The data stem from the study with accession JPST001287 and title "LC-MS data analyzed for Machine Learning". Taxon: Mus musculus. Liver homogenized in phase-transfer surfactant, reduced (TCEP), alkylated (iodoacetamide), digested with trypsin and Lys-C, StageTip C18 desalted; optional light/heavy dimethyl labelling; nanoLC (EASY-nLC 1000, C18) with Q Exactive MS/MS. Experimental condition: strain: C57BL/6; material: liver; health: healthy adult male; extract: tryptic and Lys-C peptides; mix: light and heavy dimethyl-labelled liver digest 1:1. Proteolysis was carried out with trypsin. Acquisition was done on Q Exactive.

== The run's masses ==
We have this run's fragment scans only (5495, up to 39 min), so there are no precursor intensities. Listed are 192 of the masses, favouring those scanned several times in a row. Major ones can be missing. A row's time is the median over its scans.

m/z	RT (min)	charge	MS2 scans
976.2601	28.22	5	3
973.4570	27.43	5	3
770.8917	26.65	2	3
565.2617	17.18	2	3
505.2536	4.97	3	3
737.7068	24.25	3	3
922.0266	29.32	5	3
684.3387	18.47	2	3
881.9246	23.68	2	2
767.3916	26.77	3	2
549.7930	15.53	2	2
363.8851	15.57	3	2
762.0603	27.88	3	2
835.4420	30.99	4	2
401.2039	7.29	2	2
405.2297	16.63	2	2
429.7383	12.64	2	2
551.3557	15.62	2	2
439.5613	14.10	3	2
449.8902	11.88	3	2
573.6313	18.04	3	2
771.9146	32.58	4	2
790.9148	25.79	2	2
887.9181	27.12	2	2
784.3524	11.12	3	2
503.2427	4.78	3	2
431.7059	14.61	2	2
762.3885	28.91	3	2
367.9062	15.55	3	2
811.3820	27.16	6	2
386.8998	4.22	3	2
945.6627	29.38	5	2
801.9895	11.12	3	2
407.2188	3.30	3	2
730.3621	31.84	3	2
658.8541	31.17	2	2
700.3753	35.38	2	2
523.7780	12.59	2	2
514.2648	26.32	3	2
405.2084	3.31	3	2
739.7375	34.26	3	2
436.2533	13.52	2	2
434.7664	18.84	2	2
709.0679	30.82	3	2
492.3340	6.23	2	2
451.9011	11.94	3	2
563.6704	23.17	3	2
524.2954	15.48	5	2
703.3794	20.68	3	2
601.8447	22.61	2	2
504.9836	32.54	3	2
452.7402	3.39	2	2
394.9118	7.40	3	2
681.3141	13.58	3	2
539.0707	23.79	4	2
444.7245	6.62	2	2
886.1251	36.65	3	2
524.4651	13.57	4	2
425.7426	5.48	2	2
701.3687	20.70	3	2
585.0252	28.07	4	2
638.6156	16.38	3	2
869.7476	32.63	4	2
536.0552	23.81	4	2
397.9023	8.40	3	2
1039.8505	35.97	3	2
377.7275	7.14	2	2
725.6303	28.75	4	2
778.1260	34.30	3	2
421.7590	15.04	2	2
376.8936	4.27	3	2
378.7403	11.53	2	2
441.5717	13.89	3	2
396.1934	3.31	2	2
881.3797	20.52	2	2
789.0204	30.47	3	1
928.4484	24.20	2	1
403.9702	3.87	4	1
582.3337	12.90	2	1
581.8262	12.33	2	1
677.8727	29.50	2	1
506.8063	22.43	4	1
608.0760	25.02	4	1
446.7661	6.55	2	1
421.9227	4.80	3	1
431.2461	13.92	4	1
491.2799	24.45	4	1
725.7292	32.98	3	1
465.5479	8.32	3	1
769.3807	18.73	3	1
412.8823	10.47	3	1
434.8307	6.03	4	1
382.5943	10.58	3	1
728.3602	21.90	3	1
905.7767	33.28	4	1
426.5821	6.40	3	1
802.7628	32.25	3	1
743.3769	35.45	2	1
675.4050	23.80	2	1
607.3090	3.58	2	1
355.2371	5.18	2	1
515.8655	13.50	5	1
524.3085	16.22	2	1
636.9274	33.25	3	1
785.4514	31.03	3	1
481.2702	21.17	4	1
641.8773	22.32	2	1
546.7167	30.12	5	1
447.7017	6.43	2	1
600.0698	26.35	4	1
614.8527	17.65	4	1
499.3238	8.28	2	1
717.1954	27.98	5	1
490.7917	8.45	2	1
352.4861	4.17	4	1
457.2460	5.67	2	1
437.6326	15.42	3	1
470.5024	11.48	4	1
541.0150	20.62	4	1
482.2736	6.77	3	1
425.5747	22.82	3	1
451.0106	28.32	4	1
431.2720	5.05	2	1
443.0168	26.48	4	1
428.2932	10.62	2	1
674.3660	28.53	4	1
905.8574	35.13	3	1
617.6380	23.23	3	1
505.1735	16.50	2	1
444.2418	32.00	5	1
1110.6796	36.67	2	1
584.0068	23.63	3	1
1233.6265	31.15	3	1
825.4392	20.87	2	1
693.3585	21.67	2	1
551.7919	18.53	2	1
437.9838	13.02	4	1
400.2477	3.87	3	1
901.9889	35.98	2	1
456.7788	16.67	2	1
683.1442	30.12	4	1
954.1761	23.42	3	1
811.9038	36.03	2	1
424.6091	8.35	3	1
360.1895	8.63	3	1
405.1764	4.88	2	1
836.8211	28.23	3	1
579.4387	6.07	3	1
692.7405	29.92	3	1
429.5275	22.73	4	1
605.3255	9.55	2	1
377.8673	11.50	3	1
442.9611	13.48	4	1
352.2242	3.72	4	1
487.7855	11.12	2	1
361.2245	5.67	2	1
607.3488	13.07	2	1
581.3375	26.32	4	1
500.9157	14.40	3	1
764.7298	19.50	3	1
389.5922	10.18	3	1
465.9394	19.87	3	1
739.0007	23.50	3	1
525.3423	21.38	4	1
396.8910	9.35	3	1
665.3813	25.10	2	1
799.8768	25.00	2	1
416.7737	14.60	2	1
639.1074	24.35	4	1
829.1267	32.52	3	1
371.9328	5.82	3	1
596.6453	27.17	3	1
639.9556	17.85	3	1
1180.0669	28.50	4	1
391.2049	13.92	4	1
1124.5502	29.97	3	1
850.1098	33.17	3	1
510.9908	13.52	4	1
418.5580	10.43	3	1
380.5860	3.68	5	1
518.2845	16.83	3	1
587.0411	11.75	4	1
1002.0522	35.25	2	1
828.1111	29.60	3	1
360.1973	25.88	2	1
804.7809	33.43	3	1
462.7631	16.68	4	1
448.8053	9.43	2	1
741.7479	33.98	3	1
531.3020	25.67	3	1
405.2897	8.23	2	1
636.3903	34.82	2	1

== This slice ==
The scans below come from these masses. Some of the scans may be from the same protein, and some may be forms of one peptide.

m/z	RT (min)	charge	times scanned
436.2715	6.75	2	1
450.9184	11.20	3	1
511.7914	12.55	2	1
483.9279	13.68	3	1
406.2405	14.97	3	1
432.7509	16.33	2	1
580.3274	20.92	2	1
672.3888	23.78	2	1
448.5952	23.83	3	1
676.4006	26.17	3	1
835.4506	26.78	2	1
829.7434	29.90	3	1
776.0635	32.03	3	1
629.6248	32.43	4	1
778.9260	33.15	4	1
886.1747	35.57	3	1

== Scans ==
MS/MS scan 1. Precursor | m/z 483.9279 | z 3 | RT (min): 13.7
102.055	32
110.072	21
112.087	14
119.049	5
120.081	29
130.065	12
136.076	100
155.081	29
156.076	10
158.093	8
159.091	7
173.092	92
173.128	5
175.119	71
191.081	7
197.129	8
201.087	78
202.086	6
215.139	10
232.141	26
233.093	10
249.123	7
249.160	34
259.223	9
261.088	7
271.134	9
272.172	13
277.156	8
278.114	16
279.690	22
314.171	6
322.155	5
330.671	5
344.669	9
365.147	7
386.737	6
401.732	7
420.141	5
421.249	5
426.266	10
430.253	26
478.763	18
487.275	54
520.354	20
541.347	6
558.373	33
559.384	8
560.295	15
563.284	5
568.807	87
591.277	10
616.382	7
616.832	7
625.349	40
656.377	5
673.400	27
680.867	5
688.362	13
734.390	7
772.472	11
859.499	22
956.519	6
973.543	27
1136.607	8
Fragment annotation:
immonium E: 102.055
immonium R-NH3: 112.087
immonium Y: 136.076
y1-NH3: 158.093
a2: 173.092
y1: 175.119
b2: 201.087
int(IY-CO): 249.160
int(IY): 277.156
int(YN): 278.114
y4(2+): 279.690
b3: 314.171
int(YNS): 365.147
y6(2+): 386.737
y7-H2O(2+): 421.249
y7(2+): 430.253
y8-NH3(2+): 478.763
y8(2+): 487.275
y4-NH3: 541.347
y4: 558.373
y9-NH3(2+): 560.295
a5: 563.284
y9(2+): 568.807
b5: 591.277
y10-NH3(2+): 616.832
y10(2+): 625.349
y5-NH3: 656.377
y5: 673.400
y11-H2O(2+): 680.867
y6: 772.472
y7: 859.499
y8-NH3: 956.519
y8: 973.543
y9: 1136.607
Candidates: {"AEIYNSVDQVK(me2)R": 0.85}

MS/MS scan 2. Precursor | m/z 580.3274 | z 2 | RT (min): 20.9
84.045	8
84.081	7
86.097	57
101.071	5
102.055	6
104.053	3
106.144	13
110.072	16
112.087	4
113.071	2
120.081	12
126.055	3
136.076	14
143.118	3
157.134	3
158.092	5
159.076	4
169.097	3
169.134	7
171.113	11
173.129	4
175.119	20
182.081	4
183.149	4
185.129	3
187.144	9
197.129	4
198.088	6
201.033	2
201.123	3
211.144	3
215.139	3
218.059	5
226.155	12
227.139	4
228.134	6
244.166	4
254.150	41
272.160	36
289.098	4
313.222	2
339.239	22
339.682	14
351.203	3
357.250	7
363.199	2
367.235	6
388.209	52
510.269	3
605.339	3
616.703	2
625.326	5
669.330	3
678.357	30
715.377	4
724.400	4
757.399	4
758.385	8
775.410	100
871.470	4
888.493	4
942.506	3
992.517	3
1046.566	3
Fragment annotation:
immonium L/I: 86.097
immonium R-NH3: 112.087
immonium F: 120.081
a2: 143.118
y1-NH3: 158.092
int(GT): 159.076
int(PA): 169.097
b2: 171.113
y1: 175.119
int(LP-CO): 183.149
int(TL-CO): 187.144
int(TL-H2O): 197.129
int(LP): 211.144
int(TL): 215.139
a3: 244.166
b3-H2O: 254.150
b3: 272.160
y6(2+): 339.682
y3: 363.199
b4-H2O: 367.235
y7(2+): 388.209
y4: 510.269
y6: 678.357
y7-H2O: 757.399
y7-NH3: 758.385
y7: 775.410
y8-NH3: 871.470
y8: 888.493
y10: 1046.566
Candidates: {"LGTLPPAFSTR": 0.99}

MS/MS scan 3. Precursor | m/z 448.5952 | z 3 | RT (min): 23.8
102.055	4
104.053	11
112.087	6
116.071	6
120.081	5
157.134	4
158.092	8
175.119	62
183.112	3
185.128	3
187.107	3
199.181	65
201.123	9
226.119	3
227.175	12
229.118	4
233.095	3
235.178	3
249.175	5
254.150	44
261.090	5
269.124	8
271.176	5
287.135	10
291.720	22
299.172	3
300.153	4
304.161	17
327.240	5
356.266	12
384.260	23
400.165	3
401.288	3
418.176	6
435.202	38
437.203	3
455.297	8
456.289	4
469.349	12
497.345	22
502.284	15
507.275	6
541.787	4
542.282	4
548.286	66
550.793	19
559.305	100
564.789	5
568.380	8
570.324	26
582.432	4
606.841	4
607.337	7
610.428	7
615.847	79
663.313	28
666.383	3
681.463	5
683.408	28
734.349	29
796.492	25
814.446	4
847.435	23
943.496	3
Fragment annotation:
immonium E: 102.055
immonium M: 104.053
immonium R-NH3: 112.087
int(LA-CO): 157.134
y1-NH3: 158.092
y1: 175.119
int(LA): 185.128
a2: 199.181
int(DL-CO): 201.123
b2: 227.175
int(DL): 229.118
int(ME-CO): 233.095
b4(2+): 249.175
int(ME): 261.090
int(NK(me2)): 271.176
y2-NH3: 287.135
int(LAD): 300.153
y2: 304.161
int(LNK(me2)): 384.260
y3-NH3: 418.176
y3: 435.202
int(NK(me2)LA): 455.297
a4: 469.349
b4: 497.345
y8(2+): 502.284
y4: 548.286
y9-NH3(2+): 550.793
y9(2+): 559.305
a5: 582.432
y10-H2O(2+): 606.841
y10-NH3(2+): 607.337
b5: 610.428
y10(2+): 615.847
y5: 663.313
b6: 681.463
y6: 734.349
b7: 796.492
y7: 847.435
Candidates: {"LLNK(me2)LADLMER": 0.90}

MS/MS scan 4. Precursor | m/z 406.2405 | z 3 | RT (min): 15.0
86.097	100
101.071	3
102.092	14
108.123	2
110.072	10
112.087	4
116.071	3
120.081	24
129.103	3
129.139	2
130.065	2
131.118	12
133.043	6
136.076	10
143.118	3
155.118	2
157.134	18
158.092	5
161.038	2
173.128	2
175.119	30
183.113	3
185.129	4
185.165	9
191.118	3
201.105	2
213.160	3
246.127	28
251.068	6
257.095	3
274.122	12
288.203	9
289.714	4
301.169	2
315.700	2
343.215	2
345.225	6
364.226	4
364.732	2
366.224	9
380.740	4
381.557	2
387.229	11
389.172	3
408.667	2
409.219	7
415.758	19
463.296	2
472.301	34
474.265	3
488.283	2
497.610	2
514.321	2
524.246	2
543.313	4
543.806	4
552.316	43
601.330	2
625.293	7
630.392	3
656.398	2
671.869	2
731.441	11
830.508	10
Fragment annotation:
immonium L/I: 86.097
immonium R-NH3: 112.087
immonium C(cam): 133.043
y1-NH3: 158.092
y1: 175.119
int(IV-CO): 185.165
int(IV): 213.160
a2: 246.127
b2: 274.122
y2: 288.203
y5(2+): 315.700
y3: 345.225
y6(2+): 366.224
y7(2+): 415.758
y8-H2O(2+): 463.296
y8(2+): 472.301
y4: 474.265
y9-H2O(2+): 543.313
y9-NH3(2+): 543.806
y9(2+): 552.316
y5: 630.392
y6: 731.441
y7: 830.508
Candidates: {"IC(cam)IVTK(me2)EGIR": 0.90}

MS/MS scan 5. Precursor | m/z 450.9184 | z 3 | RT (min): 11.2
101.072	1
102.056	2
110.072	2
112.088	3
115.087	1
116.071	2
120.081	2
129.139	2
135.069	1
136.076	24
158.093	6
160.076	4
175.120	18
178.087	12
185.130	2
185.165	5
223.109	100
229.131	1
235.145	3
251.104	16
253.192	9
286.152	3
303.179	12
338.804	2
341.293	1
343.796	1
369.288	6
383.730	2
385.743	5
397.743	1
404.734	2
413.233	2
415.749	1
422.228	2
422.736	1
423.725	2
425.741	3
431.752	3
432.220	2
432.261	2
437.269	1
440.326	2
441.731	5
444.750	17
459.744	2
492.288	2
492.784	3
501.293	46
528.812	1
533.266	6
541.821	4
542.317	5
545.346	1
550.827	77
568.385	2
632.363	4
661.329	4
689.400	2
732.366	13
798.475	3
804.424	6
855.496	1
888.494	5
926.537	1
Fragment annotation:
immonium Q: 101.072
immonium E: 102.056
immonium R-NH3: 112.088
immonium Y: 136.076
y1-NH3: 158.093
y1: 175.120
a2: 223.109
y2-NH3: 229.131
b2: 251.104
y3-NH3: 286.152
y3: 303.179
int(VLK(me2)): 369.288
y4: 432.220
int(VLK(me2)A): 440.326
y8(2+): 444.750
y9-H2O(2+): 492.288
y9-NH3(2+): 492.784
y9(2+): 501.293
y5: 533.266
y10-H2O(2+): 541.821
y10-NH3(2+): 542.317
y10(2+): 550.827
y11(2+): 632.363
y6: 661.329
y7: 732.366
y8: 888.494
Candidates: {"SYVLK(me2)AQTEGAR": 0.90}

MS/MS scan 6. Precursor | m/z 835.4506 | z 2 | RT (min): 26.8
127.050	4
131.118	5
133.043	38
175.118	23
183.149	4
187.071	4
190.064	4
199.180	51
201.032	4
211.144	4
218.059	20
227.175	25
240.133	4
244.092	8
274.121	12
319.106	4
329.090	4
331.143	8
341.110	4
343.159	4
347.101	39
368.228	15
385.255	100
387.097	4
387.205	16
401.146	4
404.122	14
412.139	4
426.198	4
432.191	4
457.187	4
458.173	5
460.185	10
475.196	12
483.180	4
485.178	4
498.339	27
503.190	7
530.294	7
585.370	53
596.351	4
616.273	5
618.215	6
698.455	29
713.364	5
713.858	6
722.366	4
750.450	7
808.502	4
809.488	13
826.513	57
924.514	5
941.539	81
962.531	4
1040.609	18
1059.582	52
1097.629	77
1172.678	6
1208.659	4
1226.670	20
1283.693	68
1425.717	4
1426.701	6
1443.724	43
Fragment annotation:
immonium C(cam): 133.043
y1: 175.118
int(LP-CO): 183.149
int(GE): 187.071
int(C(cam)G-CO): 190.064
a2: 199.180
int(LP): 211.144
int(C(cam)G): 218.059
b2: 227.175
int(DQ): 244.092
int(LC(cam)): 274.121
int(C(cam)GE-H2O): 329.090
int(LC(cam)G): 331.143
int(VDQ): 343.159
int(C(cam)GE): 347.101
y3-NH3: 368.228
y3: 385.255
b3: 387.205
int(C(cam)GEG): 404.122
int(LC(cam)GE): 460.185
y4: 498.339
y5: 585.370
y6: 698.455
y13-H2O(2+): 713.364
y13-NH3(2+): 713.858
y13(2+): 722.366
y7-H2O: 808.502
y7-NH3: 809.488
y7: 826.513
y8-NH3: 924.514
y8: 941.539
y9: 1040.609
y10: 1097.629
y11-H2O: 1208.659
y11: 1226.670
y12: 1283.693
y13-H2O: 1425.717
y13-NH3: 1426.701
y13: 1443.724
Candidates: {"ILC(cam)GEGVDQLSLPLR": 0.99}

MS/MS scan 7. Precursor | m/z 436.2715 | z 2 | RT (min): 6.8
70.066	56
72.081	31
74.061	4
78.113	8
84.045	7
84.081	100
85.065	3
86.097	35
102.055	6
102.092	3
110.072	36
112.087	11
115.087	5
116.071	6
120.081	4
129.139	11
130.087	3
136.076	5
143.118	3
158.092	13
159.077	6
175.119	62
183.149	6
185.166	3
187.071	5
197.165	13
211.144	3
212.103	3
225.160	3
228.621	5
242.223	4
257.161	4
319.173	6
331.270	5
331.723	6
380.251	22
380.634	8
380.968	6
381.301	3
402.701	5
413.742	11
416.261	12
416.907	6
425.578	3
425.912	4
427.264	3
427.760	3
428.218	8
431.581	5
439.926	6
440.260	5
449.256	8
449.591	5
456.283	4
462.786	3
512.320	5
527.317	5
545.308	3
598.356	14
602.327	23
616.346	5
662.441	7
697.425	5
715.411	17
Fragment annotation:
immonium V: 72.081
immonium E-H2O: 84.045
immonium K-NH3: 84.081
immonium L/I: 86.097
immonium E: 102.055
immonium R-NH3: 112.087
a1: 129.139
y1-NH3: 158.092
y1: 175.119
a2: 242.223
y2-NH3: 257.161
y4: 416.261
precursor-H2O(2+): 427.264
precursor-NH3(2+): 427.760
b4: 456.283
b5: 527.317
y5: 545.308
b6: 598.356
y6: 602.327
b7: 697.425
y7: 715.411
Candidates: {"(me2)-KLGEAAVR": 0.85, "K(me2)LGEAAVR": 0.05}

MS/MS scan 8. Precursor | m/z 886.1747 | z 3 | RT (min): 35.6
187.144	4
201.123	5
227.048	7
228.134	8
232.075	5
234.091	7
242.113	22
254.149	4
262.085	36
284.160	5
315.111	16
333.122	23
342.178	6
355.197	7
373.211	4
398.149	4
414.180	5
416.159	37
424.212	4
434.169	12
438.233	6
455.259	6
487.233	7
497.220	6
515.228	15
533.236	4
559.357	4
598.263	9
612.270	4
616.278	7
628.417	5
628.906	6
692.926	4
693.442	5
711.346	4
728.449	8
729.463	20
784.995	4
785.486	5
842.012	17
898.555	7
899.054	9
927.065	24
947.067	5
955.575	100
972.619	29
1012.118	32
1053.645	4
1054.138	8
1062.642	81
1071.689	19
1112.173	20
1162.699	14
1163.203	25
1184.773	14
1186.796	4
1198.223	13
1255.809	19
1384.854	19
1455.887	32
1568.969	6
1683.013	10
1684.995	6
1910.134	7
Fragment annotation:
int(TV): 201.123
int(IN): 228.134
int(C(cam)A): 232.075
a2: 234.091
b2: 262.085
b3-H2O: 315.111
b3: 333.122
int(GGIN): 342.178
int(ATVT): 373.211
b4-H2O: 416.159
b4: 434.169
b5-H2O: 515.228
b5: 533.236
y5: 559.357
b6-H2O: 616.278
y13(2+): 692.926
y14(2+): 728.449
y7: 729.463
y15(2+): 784.995
y16(2+): 842.012
y17(2+): 898.555
y17(2+)+i: 899.054
y18(2+): 927.065
y19-NH3(2+): 947.067
y19(2+): 955.575
y9: 972.619
y20(2+): 1012.118
y21-H2O(2+): 1053.645
y21-NH3(2+): 1054.138
y21(2+): 1062.642
y10: 1071.689
y22(2+): 1112.173
y23(2+): 1162.699
y23(2+)+i: 1163.203
y11: 1184.773
y24(2+): 1198.223
y12: 1255.809
y13: 1384.854
y14: 1455.887
y15: 1568.969
y16: 1683.013
y19: 1910.134
Candidates: {"TC(cam)ATVTIGGINIAEALVSK(me2)GLATVIR": 0.90}

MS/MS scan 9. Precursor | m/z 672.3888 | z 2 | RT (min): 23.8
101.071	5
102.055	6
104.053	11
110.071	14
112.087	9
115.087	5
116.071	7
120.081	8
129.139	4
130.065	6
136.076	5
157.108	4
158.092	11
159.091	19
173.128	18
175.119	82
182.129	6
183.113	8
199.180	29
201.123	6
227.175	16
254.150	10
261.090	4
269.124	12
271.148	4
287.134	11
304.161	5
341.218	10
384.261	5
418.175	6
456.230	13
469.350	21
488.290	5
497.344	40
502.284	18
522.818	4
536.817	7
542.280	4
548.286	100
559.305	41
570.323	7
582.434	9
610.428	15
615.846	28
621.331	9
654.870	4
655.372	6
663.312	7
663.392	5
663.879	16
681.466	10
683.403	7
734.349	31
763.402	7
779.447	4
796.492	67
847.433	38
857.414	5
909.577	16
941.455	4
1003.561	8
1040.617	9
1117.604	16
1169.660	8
Same neutral mass as scan 3, at another charge and at about the same time. The peaks in common include that scan's y2, y4, y5, y6, y7, y8(2+), y9(2+) and y10(2+).
Fragment annotation:
immonium E: 102.055
immonium M: 104.053
immonium R-NH3: 112.087
y1-H2O: 157.108
y1-NH3: 158.092
y1: 175.119
a2: 199.180
b2: 227.175
int(ME): 261.090
y2-NH3: 287.134
y2: 304.161
b3: 341.218
int(LNK(me2)): 384.261
y3-NH3: 418.175
a4: 469.350
b4: 497.344
y8(2+): 502.284
y4: 548.286
y9(2+): 559.305
a5: 582.434
b5: 610.428
y10(2+): 615.846
y5: 663.312
precursor-NH3(2+): 663.879
b6: 681.466
y6: 734.349
b7: 796.492
y7: 847.433
b8: 909.577
y8: 1003.561
b9: 1040.617
y9: 1117.604
b10: 1169.660
Candidates: {"LLNK(me2)LADLMER": 0.90}

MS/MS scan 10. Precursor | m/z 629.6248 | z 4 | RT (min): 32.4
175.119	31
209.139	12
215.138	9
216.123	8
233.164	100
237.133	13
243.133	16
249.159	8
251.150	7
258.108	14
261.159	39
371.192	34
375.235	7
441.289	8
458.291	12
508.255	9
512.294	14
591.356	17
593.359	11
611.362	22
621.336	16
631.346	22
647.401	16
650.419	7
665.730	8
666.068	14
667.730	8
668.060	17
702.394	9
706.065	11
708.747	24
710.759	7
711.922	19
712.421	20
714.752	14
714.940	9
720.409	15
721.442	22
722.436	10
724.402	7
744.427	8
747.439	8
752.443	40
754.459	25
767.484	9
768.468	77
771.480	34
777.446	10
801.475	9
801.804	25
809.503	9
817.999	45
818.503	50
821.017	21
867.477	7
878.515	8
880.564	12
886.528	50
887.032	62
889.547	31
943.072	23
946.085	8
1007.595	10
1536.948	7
Fragment annotation:
y1: 175.119
int(HV-CO): 209.139
int(LE-CO): 215.138
a2: 233.164
int(HV): 237.133
int(LE): 243.133
int(IH): 251.150
int(EQ): 258.108
b2: 261.159
int(LEQ): 371.192
y3: 375.235
int(EQIH): 508.255
y4: 512.294
y15(3+): 591.356
y5-H2O: 593.359
y5: 611.362
b5: 631.346
y11(2+): 647.401
y12(2+): 711.922
y12(2+)+i: 712.421
y18(3+): 714.752
b6: 744.427
y19(3+): 752.443
y6: 767.484
y13(2+): 768.468
y20(3+): 801.475
y20(3+)+i: 801.804
y14(2+): 817.999
y14(2+)+i: 818.503
y7: 880.564
y15(2+): 886.528
y15(2+)+i: 887.032
y16(2+): 943.072
Candidates: {"LFLEQIHVLENSLVLK(me2)VHTVR": 0.90}

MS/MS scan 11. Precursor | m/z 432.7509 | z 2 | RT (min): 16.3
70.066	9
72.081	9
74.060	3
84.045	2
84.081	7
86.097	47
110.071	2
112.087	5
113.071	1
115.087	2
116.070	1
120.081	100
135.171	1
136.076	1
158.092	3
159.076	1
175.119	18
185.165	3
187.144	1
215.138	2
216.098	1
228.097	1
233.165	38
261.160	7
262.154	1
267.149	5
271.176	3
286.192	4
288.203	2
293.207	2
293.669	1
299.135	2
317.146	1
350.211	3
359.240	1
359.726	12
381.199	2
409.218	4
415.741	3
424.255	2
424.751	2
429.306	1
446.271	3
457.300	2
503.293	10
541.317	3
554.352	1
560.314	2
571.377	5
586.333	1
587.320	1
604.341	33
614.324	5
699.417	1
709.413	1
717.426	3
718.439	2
Fragment annotation:
immonium T: 74.060
immonium L/I: 86.097
immonium R-NH3: 112.087
immonium F: 120.081
y1-NH3: 158.092
int(TG): 159.076
y1: 175.119
int(LT-CO): 187.144
int(LT): 215.138
int(GSA): 216.098
a2: 233.165
b2: 261.160
y2-NH3: 271.176
y2: 288.203
y6-H2O(2+): 293.669
int(TGSA): 317.146
y7-H2O(2+): 350.211
y3: 359.240
y4: 446.271
y5: 503.293
y6-H2O: 586.333
y6-NH3: 587.320
y6: 604.341
y7-H2O: 699.417
y7: 717.426
Candidates: {"FLTGSALR": 0.99}

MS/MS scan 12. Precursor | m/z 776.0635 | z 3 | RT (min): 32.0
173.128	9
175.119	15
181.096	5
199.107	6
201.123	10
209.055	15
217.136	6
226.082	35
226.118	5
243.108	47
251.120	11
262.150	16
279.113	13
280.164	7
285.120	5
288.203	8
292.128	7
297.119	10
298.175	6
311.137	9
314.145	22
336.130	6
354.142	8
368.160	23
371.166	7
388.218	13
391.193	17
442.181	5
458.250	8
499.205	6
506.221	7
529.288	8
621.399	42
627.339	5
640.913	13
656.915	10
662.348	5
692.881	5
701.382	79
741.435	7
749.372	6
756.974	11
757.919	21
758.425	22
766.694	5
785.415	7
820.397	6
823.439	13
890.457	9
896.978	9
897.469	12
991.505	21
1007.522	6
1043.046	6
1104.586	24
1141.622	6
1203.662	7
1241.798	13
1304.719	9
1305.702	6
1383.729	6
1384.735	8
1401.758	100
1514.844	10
Fragment annotation:
int(TV-CO): 173.128
y1: 175.119
int(PT-H2O): 181.096
int(PT): 199.107
int(TV): 201.123
b2-NH3: 226.082
b2: 243.108
int(FM-CO): 251.120
y2: 262.150
int(FM): 279.113
int(PTV-H2O): 280.164
int(AGY): 292.128
b3-NH3: 297.119
int(PTV): 298.175
int(YF): 311.137
b3: 314.145
b4-NH3: 354.142
int(GYF): 368.160
b4: 371.166
y6(2+): 388.218
y3: 391.193
int(YFM): 442.181
y4: 506.221
int(PTVITD): 627.339
y5: 662.348
y12(2+): 701.382
y13(2+): 757.919
y13(2+)+i: 758.425
y14(2+): 823.439
y7: 890.457
y15(2+): 896.978
y8: 991.505
y9: 1104.586
y10: 1203.662
y12-NH3: 1384.735
y12: 1401.758
y13: 1514.844
Candidates: {"NQAGYFMLPTVITDIK(me2)DESR": 0.90}

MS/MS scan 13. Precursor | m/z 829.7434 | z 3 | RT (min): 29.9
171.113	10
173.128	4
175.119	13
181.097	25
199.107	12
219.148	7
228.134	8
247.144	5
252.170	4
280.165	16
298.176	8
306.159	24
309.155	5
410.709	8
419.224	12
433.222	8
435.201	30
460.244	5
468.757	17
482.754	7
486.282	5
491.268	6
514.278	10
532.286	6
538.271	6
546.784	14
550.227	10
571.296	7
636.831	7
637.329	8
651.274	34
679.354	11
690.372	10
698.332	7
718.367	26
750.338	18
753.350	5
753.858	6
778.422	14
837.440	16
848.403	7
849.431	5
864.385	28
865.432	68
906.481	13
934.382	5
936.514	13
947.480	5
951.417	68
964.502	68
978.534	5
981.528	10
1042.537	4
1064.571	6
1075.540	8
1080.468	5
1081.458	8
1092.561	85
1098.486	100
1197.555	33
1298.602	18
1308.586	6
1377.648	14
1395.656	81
Fragment annotation:
int(PT-CO): 171.113
y1: 175.119
int(PT-H2O): 181.097
int(PT): 199.107
int(FV-CO): 219.148
int(VQ): 228.134
int(FV): 247.144
int(PTV-H2O): 280.165
int(PTV): 298.176
y2: 306.159
b7(2+): 433.222
y3: 435.201
b8(2+): 482.754
a4: 486.282
b4: 514.278
b9-NH3(2+): 538.271
b9(2+): 546.784
y4: 550.227
b5: 571.296
b11-H2O(2+): 636.831
b11-H2O(2+)+i: 637.329
y5: 651.274
a6: 690.372
y12(2+): 698.332
b6: 718.367
y6: 750.338
y13-H2O(2+): 753.350
y13-H2O(2+)+i: 753.858
a7: 837.440
b7-NH3: 848.403
y7: 864.385
b7: 865.432
b8-NH3: 947.480
y8: 951.417
b8: 964.502
a9: 1064.571
b9-NH3: 1075.540
y9-H2O: 1080.468
y9-NH3: 1081.458
b9: 1092.561
y9: 1098.486
y10: 1197.555
y11: 1298.602
y12-H2O: 1377.648
y12: 1395.656
Candidates: {"WGNK(me2)GFFVQPTVFSNVTDEMR": 0.85}

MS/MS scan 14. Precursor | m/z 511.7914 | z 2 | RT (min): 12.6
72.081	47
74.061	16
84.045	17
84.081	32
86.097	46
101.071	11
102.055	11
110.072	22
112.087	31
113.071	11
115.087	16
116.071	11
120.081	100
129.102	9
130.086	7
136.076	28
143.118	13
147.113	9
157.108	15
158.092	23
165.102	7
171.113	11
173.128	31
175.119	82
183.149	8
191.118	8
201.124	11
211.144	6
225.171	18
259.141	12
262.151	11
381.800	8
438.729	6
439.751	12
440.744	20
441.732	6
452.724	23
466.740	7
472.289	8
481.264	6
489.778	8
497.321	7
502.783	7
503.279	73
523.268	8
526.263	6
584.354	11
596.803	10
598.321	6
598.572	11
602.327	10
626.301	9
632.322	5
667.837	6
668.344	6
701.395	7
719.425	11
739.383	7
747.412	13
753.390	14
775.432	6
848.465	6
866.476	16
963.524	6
Fragment annotation:
immonium T: 74.061
immonium L/I: 86.097
immonium R-NH3: 112.087
immonium Y: 136.076
y1-H2O: 157.108
y1-NH3: 158.092
y1: 175.119
y2-NH3: 259.141
b4: 497.321
precursor-H2O(2+): 502.783
precursor-NH3(2+): 503.279
y4: 526.263
b5: 584.354
a6: 719.425
b6: 747.412
y6: 753.390
b7: 848.465
y7: 866.476
Candidates: {"RLNISYTR": 0.99}

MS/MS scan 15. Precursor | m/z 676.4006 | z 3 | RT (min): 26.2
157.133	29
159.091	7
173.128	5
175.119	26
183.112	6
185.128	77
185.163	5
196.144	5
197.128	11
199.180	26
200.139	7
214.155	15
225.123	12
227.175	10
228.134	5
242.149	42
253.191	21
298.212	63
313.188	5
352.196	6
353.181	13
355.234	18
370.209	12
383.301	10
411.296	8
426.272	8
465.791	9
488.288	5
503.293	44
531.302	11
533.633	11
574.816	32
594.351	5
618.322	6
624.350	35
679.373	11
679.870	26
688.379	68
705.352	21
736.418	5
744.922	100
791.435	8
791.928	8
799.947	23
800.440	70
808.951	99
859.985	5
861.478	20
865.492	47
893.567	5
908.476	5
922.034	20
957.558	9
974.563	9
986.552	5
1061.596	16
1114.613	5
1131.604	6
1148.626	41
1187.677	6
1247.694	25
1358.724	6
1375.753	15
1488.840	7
Fragment annotation:
a2: 157.133
y1: 175.119
b2: 185.128
int(LI-CO): 199.180
int(QV-CO): 200.139
int(IQ-CO): 214.155
int(LI): 227.175
int(QV): 228.134
int(IQ): 242.149
b3: 298.212
y6(2+): 353.181
int(LIQ): 355.234
int(QLQ): 370.209
a4: 383.301
b4: 411.296
int(ALIQ): 426.272
y4: 503.293
y9(2+): 531.302
y10(2+): 574.816
y5: 618.322
y11(2+): 624.350
y12-H2O(2+): 679.373
y12-NH3(2+): 679.870
y12(2+): 688.379
y6: 705.352
y13(2+): 744.922
y14-H2O(2+): 799.947
y14-NH3(2+): 800.440
y14(2+): 808.951
y7: 861.478
y15(2+): 865.492
y16(2+): 922.034
y17(2+): 957.558
y8: 974.563
y9: 1061.596
y10-NH3: 1131.604
y10: 1148.626
y11: 1247.694
y12-NH3: 1358.724
y12: 1375.753
y13: 1488.840
Candidates: {"LALIQLQVSSIK(me2)SDNLTR": 0.90}

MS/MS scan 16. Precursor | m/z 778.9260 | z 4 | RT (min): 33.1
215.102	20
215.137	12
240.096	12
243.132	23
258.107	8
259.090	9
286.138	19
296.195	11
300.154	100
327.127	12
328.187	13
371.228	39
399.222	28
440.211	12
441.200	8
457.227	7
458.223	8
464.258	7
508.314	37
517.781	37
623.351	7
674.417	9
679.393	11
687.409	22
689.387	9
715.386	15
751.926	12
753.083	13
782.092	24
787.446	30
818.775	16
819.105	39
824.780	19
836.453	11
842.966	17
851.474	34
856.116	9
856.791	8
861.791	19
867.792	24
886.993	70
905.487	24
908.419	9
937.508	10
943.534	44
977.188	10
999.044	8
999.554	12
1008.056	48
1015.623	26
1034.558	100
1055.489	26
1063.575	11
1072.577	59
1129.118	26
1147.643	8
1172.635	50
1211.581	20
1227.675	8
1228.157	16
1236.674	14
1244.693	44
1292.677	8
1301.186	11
Fragment annotation:
int(DV): 215.102
int(TL): 215.137
int(EQ-H2O): 240.096
int(LE): 243.132
int(EQ): 258.107
int(EE): 259.090
int(ADV): 286.138
b3: 300.154
int(DVL): 328.187
a4: 371.228
b4: 399.222
int(DVLE): 457.227
int(LEQS): 458.223
y9(2+): 508.314
y6: 674.417
y12(2+): 687.409
y19(3+): 715.386
y13(2+): 751.926
y20(3+): 753.083
y21(3+): 782.092
y14(2+): 787.446
y22(3+): 824.780
y15-NH3(2+): 842.966
y15(2+): 851.474
y23(3+): 867.792
y16(2+): 886.993
y24(3+): 905.487
y17(2+): 943.534
y18-H2O(2+): 999.044
y18-H2O(2+)+i: 999.554
y18(2+): 1008.056
y9: 1015.623
y19-H2O(2+): 1063.575
y19(2+): 1072.577
y20(2+): 1129.118
y21(2+): 1172.635
y22-NH3(2+): 1228.157
y22(2+): 1236.674
y23-NH3(2+): 1292.677
y23(2+): 1301.186
Candidates: {"LADVLEQSLEELAQAESK(me2)DQGK(me2)TLTLAR": 0.85}

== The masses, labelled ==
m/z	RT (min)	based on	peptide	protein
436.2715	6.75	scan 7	(me2)-KLGEAAVR (site uncertain)	Mccc1
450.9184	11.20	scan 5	SYVLK(me2)AQTEGAR	Aldh8a1
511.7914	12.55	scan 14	RLNISYTR	Mccc1
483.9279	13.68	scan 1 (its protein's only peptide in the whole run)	AEIYNSVDQVK(me2)R	Hsd17b13 (rests on one peptide)
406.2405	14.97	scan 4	IC(cam)IVTK(me2)EGIR	Psmb1
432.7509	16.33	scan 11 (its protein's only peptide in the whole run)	FLTGSALR	Amdhd1 (rests on one peptide)
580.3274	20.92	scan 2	LGTLPPAFSTR	Snd1
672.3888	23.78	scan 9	LLNK(me2)LADLMER	Aldh1a1 (or a close relative)
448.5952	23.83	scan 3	LLNK(me2)LADLMER	Aldh1a1 (or a close relative)
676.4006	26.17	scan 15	LALIQLQVSSIK(me2)SDNLTR	Nit2
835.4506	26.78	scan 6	ILC(cam)GEGVDQLSLPLR	Aldh8a1
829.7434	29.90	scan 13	WGNK(me2)GFFVQPTVFSNVTDEMR	Aldh1a1 (or a close relative)
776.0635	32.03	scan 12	NQAGYFMLPTVITDIK(me2)DESR	Aldh8a1
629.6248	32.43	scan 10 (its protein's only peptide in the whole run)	LFLEQIHVLENSLVLK(me2)VHTVR	Mup17 (rests on one peptide)
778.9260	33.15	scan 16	LADVLEQSLEELAQAESK(me2)DQGK(me2)TLTLAR	Aldh8a1
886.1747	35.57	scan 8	TC(cam)ATVTIGGINIAEALVSK(me2)GLATVIR	Snd1

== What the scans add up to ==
- Scans 2 and 8: 2 peptides of Staphylococcal nuclease domain-containing protein 1 (Snd1, Q78PY7). These scans cover residues 439-464 and 777-787 of its 910 residues.
- Scans 3, 9 and 13: 2 peptides of Aldehyde dehydrogenase 1A1 (Aldh1a1, P24549). These scans cover residues 88-98 and 375-395 of its 501 residues. Each could also come from a close relative.
- Scans 5, 6, 12 and 16: 4 peptides of 2-aminomuconic semialdehyde dehydrogenase (Aldh8a1, Q8BH00). These scans cover residues 76-103 and 340-386 of its 487 residues.
- Scans 7 and 14: 2 peptides of Methylcrotonoyl-CoA carboxylase subunit alpha, mitochondrial (Mccc1, Q99MR8). These scans cover residues 297-304 and 540-547 of its 717 residues.